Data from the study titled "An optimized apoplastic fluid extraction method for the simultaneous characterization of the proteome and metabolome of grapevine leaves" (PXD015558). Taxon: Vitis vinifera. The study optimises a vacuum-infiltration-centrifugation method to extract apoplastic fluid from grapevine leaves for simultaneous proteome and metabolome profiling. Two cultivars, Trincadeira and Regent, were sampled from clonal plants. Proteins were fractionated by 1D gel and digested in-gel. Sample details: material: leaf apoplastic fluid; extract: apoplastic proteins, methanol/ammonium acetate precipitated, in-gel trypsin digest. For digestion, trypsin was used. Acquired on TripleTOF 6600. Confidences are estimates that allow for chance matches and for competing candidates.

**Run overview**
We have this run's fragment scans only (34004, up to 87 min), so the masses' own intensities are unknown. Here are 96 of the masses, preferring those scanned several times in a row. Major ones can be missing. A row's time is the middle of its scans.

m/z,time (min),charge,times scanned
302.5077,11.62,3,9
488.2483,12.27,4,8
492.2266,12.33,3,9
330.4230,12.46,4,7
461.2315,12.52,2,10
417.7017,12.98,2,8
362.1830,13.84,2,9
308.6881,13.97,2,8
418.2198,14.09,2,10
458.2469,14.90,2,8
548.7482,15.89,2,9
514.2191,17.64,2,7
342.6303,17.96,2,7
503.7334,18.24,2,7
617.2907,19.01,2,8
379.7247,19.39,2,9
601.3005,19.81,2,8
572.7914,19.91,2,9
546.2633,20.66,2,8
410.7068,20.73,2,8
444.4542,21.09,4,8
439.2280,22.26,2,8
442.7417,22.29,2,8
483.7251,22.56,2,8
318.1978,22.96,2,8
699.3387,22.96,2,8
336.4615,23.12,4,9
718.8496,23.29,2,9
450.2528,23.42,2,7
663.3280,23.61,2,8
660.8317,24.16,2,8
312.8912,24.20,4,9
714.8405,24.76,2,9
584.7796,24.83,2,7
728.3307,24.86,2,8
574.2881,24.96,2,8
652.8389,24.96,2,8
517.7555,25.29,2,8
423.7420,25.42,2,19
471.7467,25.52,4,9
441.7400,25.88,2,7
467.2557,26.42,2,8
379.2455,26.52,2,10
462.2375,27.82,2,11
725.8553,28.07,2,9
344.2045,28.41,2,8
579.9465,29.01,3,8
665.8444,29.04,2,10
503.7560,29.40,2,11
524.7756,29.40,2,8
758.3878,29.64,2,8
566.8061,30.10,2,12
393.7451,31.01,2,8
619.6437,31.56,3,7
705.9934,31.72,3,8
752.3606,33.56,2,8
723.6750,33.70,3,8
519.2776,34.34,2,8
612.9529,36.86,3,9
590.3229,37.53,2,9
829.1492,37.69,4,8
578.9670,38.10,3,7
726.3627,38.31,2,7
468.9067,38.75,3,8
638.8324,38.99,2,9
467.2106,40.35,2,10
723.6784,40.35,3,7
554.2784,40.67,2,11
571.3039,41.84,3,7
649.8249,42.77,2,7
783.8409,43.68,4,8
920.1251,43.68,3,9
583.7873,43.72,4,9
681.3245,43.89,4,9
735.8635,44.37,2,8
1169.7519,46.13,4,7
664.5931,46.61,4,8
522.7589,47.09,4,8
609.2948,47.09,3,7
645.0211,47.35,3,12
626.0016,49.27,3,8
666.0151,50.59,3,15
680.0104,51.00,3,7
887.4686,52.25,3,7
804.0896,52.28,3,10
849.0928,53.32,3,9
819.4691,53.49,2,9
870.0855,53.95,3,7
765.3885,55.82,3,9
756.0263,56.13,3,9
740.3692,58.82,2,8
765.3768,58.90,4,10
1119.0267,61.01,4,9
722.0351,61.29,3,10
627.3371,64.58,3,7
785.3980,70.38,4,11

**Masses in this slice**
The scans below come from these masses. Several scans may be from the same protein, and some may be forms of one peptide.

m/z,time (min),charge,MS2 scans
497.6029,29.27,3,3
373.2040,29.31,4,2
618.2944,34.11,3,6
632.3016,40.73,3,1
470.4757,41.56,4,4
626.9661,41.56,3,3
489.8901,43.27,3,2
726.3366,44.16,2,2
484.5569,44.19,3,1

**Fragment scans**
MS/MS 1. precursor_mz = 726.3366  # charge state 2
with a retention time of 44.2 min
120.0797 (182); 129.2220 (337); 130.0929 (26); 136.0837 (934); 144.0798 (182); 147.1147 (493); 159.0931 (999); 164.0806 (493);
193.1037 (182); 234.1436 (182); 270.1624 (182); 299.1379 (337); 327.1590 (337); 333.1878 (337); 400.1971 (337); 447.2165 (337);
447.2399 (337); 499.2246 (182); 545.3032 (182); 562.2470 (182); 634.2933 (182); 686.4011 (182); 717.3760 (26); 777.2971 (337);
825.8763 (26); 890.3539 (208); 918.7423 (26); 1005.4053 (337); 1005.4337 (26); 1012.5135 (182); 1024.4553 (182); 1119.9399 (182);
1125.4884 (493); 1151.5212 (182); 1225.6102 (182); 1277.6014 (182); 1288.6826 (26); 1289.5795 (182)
What each peak is: 136.0837 -> a1, 147.1147 -> y1, 159.0931 -> imm. W, 164.0806 -> b1, 299.1379 -> a2, 333.1878 -> y2, 400.1971 -> a3, 447.2399 -> y3, 499.2246 -> b4, 562.2470 -> y4, 777.2971 -> b6, 1005.4337 -> b8, 1024.4553 -> y8, 1125.4884 -> y9
Candidate: [Delta:H(2)C(2)]-HYTAYDLDNWK
Chance of being right: 85%
Other possibilities: none close

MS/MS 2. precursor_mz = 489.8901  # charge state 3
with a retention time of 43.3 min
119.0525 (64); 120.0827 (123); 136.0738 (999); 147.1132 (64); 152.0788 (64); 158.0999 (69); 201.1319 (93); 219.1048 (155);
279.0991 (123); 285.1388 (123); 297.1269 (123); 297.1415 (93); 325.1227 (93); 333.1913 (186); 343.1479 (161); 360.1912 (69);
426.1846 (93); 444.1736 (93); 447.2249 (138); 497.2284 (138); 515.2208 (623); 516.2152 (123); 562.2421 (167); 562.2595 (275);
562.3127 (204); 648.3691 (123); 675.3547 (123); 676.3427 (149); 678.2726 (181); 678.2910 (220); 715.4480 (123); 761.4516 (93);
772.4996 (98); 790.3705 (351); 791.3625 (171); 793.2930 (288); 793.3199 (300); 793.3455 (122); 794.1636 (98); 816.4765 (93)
Relative to scan 1, the neutral mass is about 15.99 Da heavier. Recurring here: scan 1's y1, y2 and y4. Moved by the same mass: scan 1's b4 to 515.2208.
What each peak is: 136.0738 -> imm. Y, 147.1132 -> y1, 152.0788 -> a1, 279.0991 -> YD internal, 325.1227 -> b2-18, 333.1913 -> y2, 343.1479 -> b2, 426.1846 -> b3-18, 444.1736 -> b3, 447.2249 -> y3, 497.2284 -> b4-18, 515.2208 -> b4, 516.2152 -> b4 isotope, 562.2595 -> y4, 675.3547 -> y5, 678.2910 -> b5, 790.3705 -> y6, 791.3625 -> y6 isotope, 793.3199 -> b6
Candidate: [Acetyl]-HYTAYDLDNWK
Chance of being right: 85%
Other possibilities: none close

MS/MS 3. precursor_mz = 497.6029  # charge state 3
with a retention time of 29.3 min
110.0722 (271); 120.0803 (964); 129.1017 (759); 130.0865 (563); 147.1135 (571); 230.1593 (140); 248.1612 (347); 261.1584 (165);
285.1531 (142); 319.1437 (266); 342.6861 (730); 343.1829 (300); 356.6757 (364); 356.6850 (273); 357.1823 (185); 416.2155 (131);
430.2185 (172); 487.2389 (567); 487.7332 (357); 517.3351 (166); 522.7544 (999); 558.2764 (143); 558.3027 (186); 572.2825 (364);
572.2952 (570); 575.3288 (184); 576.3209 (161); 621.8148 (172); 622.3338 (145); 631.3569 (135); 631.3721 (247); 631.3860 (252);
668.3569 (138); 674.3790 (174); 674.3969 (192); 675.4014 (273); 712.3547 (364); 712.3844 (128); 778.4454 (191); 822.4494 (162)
What each peak is: 110.0722 -> imm. H, 120.0803 -> imm. F, 129.1017 -> a2, 130.0865 -> y1-17, 147.1135 -> y1, 248.1612 -> y2, 285.1531 -> NAV internal, 356.6757 -> b6^2+, 357.1823 -> b6^2+ isotope, 430.2185 -> b7^2+, 487.2389 -> b8^2+, 487.7332 -> b8^2+ isotope, 517.3351 -> y5, 522.7544 -> b9^2+, 558.2764 -> b5-17, 572.2825 -> b10^2+, 621.8148 -> b11^2+, 631.3721 -> y6, 712.3547 -> b6, 778.4454 -> y7
Candidate: GVDRFHFNAVVTK isolated at M+1
Chance of being right: 99%
Other possibilities: none close

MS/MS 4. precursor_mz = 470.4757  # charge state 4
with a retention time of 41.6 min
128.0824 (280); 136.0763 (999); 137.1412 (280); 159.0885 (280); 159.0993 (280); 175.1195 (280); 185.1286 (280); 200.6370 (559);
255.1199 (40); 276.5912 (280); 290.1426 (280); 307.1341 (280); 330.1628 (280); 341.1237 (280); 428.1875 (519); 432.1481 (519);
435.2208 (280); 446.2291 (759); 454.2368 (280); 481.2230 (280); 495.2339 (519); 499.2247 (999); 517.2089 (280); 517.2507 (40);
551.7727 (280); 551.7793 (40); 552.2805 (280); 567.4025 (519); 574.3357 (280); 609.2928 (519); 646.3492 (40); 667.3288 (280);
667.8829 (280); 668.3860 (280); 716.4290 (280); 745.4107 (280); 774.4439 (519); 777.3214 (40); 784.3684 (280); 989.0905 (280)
What each peak is: 136.0763 -> imm. Y, 159.0885 -> imm. W, 175.1195 -> y1, 290.1426 -> y2, 428.1875 -> b3, 446.2291 -> y4, 481.2230 -> b4-18, 495.2339 -> y8^2+, 499.2247 -> b4, 551.7793 -> y9^2+, 609.2928 -> y10^2+, 777.3214 -> b6
Candidate: [Delta:H(2)C(2)]-HYTAYDLDNWKGVDR
Chance of being right: 85%
Other possibilities: none close

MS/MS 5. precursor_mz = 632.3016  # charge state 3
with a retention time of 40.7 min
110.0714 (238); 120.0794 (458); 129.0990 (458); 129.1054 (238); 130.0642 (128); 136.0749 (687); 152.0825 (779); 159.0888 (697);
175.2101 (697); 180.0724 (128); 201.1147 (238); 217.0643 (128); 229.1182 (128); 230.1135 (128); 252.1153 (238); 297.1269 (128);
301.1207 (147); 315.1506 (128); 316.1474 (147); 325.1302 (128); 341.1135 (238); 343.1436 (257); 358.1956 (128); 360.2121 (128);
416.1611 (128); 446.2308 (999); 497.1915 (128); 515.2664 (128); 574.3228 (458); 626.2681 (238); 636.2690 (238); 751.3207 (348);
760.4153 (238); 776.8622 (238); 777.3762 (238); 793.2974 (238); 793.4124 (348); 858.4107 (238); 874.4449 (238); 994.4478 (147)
Against scan 2, the neutral mass is about 427.23 Da heavier. Shared peaks include that scan's b2. Shifted by that mass: scan 2's y2 to 760.4153 (y6 here), y3 to 874.4449 (y7 here).
What each peak is: 110.0714 -> imm. H, 136.0749 -> imm. Y, 152.0825 -> a1, 159.0888 -> imm. W, 180.0724 -> b1, 229.1182 -> DL internal, 301.1207 -> NW internal, 315.1506 -> a2, 325.1302 -> b2-18, 343.1436 -> b2, 446.2308 -> y4, 497.1915 -> b4-18, 574.3228 -> y5, 626.2681 -> parent-18^3+, 760.4153 -> y6, 776.8622 -> y13^2+, 777.3762 -> y13^2+ isotope, 793.2974 -> b6, 858.4107 -> y14^2+, 874.4449 -> y7
Candidate: [Acetyl]-HYTAYDLDNWKGVDR
Chance of being right: 80%
Other possibilities: none close

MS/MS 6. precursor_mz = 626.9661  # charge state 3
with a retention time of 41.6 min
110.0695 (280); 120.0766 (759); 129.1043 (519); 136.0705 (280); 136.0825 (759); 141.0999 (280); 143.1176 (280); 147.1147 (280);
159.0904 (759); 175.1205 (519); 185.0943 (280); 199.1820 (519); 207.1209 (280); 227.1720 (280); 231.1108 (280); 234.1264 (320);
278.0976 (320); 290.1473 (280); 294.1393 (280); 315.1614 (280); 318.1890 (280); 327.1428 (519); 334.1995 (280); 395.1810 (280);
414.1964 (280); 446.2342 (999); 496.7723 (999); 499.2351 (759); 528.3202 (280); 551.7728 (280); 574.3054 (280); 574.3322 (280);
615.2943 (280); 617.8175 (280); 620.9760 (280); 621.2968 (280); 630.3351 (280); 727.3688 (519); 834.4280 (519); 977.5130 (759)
Same neutral mass as scan 4, at another charge and at about the same time. The peaks in common include that scan's b4, y1, y2, y4 and y9^2+.
What each peak is: 110.0695 -> imm. H, 136.0825 -> a1, 159.0904 -> imm. W, 175.1205 -> y1, 290.1473 -> y2, 327.1428 -> b2, 446.2342 -> y4, 499.2351 -> b4, 551.7728 -> y9^2+, 574.3322 -> y5, 620.9760 -> parent-18^3+, 621.2968 -> parent-17^3+
Candidate: [Delta:H(2)C(2)]-HYTAYDLDNWKGVDR
Chance of being right: 80%
Other possibilities: none close

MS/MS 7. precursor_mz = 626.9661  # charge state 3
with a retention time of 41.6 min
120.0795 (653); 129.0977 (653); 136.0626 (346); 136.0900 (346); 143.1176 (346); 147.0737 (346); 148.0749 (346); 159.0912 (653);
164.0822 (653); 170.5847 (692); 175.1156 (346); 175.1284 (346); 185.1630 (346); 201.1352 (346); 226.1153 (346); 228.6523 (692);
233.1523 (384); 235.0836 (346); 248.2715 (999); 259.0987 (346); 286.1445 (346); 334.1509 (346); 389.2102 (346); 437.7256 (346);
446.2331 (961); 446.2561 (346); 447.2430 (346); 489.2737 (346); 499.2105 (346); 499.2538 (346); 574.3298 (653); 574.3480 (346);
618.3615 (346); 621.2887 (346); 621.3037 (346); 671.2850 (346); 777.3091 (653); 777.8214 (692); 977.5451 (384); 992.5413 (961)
Same neutral mass as scan 4, in a different charge state and at about the same time. The peaks in common include that scan's b6, y1 and y4.
What each peak is: 136.0900 -> a1, 159.0912 -> imm. W, 164.0822 -> b1, 175.1156 -> y1, 389.2102 -> y3, 437.7256 -> y7^2+, 446.2331 -> y4, 447.2430 -> y4 isotope, 499.2105 -> b4, 574.3298 -> y5, 621.2887 -> parent-17^3+, 777.3091 -> b6
Candidate: [Delta:H(2)C(2)]-HYTAYDLDNWKGVDR
Chance of being right: 85%
Other possibilities: none close

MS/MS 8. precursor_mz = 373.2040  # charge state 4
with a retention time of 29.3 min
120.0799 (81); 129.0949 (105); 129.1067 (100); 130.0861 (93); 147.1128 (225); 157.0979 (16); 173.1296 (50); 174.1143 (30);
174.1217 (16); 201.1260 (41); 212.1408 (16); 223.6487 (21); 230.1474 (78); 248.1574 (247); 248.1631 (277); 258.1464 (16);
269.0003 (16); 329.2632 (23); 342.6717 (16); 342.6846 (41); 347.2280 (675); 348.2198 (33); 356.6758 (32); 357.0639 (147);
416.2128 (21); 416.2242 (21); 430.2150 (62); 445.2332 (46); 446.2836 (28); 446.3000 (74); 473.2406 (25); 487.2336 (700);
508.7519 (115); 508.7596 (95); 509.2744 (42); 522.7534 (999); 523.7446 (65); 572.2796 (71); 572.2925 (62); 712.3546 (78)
What each peak is: 120.0799 -> imm. F, 129.1067 -> a2, 130.0861 -> y1-17, 147.1128 -> y1, 157.0979 -> b2, 173.1296 -> VT-28 internal, 174.1217 -> y3^2+, 201.1260 -> VT internal, 223.6487 -> y4^2+, 230.1474 -> y2-18, 248.1631 -> y2, 347.2280 -> y3, 356.6758 -> b6^2+, 430.2150 -> b7^2+, 445.2332 -> y11^3+, 446.3000 -> y4, 487.2336 -> b8^2+, 522.7534 -> b9^2+, 572.2925 -> b10^2+, 712.3546 -> b6
Candidate: GVDRFHFNAVVTK
Chance of being right: 99%
Other possibilities: none close

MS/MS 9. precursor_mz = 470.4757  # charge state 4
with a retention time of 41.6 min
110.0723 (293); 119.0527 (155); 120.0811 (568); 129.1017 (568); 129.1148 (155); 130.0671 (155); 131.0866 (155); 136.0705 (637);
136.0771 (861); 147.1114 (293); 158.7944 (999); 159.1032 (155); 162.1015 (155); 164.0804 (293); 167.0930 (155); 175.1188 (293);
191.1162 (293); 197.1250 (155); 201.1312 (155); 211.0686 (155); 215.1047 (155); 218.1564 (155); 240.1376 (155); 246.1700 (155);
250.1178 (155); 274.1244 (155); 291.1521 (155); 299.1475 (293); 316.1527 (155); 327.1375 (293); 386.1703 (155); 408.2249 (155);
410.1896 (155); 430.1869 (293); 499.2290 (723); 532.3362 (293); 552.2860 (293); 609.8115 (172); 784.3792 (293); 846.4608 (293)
What each peak is: 110.0723 -> imm. H, 129.1148 -> imm. R, 136.0771 -> imm. Y, 164.0804 -> b1, 175.1188 -> y1, 215.1047 -> y4-17^2+, 250.1178 -> b4^2+, 299.1475 -> a2, 499.2290 -> b4
Candidate: [Delta:H(2)C(2)]-HYTAYDLDNWKGVDR
Chance of being right: 40%
Other possibilities: none close

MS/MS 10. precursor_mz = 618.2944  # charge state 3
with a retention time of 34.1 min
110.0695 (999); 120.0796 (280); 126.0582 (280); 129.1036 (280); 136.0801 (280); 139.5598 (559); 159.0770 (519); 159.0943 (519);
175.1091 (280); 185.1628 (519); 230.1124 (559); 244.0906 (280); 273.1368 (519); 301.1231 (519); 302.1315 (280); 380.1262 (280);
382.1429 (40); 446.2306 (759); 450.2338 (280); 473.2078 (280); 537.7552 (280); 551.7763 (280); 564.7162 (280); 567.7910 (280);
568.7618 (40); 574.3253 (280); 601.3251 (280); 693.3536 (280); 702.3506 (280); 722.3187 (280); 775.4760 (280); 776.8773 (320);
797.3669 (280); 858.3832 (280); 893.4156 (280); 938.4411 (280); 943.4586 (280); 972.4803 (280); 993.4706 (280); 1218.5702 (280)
Against scan 4, this peptide measures about 26.01 Da lighter. The peaks in common include scan 4's y4 and y9^2+. Shifted by that mass: that scan's b4 to 473.2078.
What each peak is: 110.0695 -> imm. H, 159.0943 -> imm. W, 273.1368 -> a2, 301.1231 -> b2, 446.2306 -> y4, 473.2078 -> b4, 551.7763 -> y9^2+, 574.3253 -> y5, 776.8773 -> y13^2+, 858.3832 -> y14^2+
Candidate: HYTAYDLDNWKGVDR
Chance of being right: 90%
Other possibilities: none close

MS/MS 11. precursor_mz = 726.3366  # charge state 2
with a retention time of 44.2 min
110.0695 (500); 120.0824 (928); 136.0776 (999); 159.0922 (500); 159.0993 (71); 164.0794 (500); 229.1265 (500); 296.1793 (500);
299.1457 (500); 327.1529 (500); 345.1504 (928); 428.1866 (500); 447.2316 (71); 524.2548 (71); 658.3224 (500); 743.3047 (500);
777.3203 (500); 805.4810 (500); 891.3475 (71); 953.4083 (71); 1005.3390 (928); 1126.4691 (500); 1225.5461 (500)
Compared with scan 2, this peptide measures about 15.99 Da lighter. Recurring here: scan 2's y3. Shifted by that mass: that scan's b2 to 327.1529, b3 to 428.1866, b6 to 777.3203.
What each peak is: 110.0695 -> imm. H, 136.0776 -> imm. Y, 159.0922 -> imm. W, 164.0794 -> b1, 299.1457 -> a2, 327.1529 -> b2, 428.1866 -> b3, 447.2316 -> y3, 658.3224 -> y5-17, 777.3203 -> b6, 953.4083 -> y7
Candidate: [Delta:H(2)C(2)]-HYTAYDLDNWK
Chance of being right: 85%
Other possibilities: none close

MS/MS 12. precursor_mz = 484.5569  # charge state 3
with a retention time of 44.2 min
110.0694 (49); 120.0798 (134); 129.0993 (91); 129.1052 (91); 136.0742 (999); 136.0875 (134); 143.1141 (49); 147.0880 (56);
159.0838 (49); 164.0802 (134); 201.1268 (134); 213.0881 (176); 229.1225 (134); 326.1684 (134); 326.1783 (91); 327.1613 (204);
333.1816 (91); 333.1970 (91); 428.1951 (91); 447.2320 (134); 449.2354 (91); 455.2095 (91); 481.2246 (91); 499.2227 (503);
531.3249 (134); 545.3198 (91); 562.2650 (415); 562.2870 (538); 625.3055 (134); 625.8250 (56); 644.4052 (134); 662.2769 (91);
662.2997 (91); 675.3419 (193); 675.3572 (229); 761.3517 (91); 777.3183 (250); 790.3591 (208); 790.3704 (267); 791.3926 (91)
The same neutral mass as scan 1, in a different charge state and at about the same time. Recurring here: that scan's b1, b4, y2 and y3.
What each peak is: 110.0694 -> imm. H, 129.0993 -> y1-18, 136.0742 -> imm. Y, 136.0875 -> a1, 164.0802 -> b1, 333.1970 -> y2, 428.1951 -> b3, 447.2320 -> y3, 481.2246 -> b4-18, 499.2227 -> b4, 562.2650 -> y4, 662.2997 -> b5, 675.3419 -> y5, 777.3183 -> b6, 790.3704 -> y6
Candidate: [Delta:H(2)C(2)]-HYTAYDLDNWK
Chance of being right: 90%
Other possibilities: none close

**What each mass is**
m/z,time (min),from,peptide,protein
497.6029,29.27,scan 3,GVDRFHFNAVVTK isolated at M+1,Beta-xylosidase/alpha-L-arabinofuranosidase 2 (A0A438HJJ1)
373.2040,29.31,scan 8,GVDRFHFNAVVTK,Beta-xylosidase/alpha-L-arabinofuranosidase 2 (A0A438HJJ1)
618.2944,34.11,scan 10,HYTAYDLDNWKGVDR,Beta-xylosidase/alpha-L-arabinofuranosidase 2 (A0A438HJJ1)
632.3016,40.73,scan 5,[Acetyl]-HYTAYDLDNWKGVDR (uncertain),"Beta-xylosidase/alpha-L-arabinofuranosidase 2 (A0A438HJJ1), if the peptide is right"
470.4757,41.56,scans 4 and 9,[Delta:H(2)C(2)]-HYTAYDLDNWKGVDR,Beta-xylosidase/alpha-L-arabinofuranosidase 2 (A0A438HJJ1)
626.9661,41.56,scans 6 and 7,[Delta:H(2)C(2)]-HYTAYDLDNWKGVDR,Beta-xylosidase/alpha-L-arabinofuranosidase 2 (A0A438HJJ1)
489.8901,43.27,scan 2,[Acetyl]-HYTAYDLDNWK,Beta-xylosidase/alpha-L-arabinofuranosidase 2 (A0A438HJJ1)
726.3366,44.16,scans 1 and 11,[Delta:H(2)C(2)]-HYTAYDLDNWK,Beta-xylosidase/alpha-L-arabinofuranosidase 2 (A0A438HJJ1)
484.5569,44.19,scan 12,[Delta:H(2)C(2)]-HYTAYDLDNWK,Beta-xylosidase/alpha-L-arabinofuranosidase 2 (A0A438HJJ1)

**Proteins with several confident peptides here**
- Scans 1, 2, 3, 4, 7, 8, 10, 11 and 12: 3 peptides of Beta-xylosidase/alpha-L-arabinofuranosidase 2 (Xyl2_1, A0A438HJJ1). These scans cover residues 221-244 of its 774 residues. Scans 5, 6 and 9 may belong here too.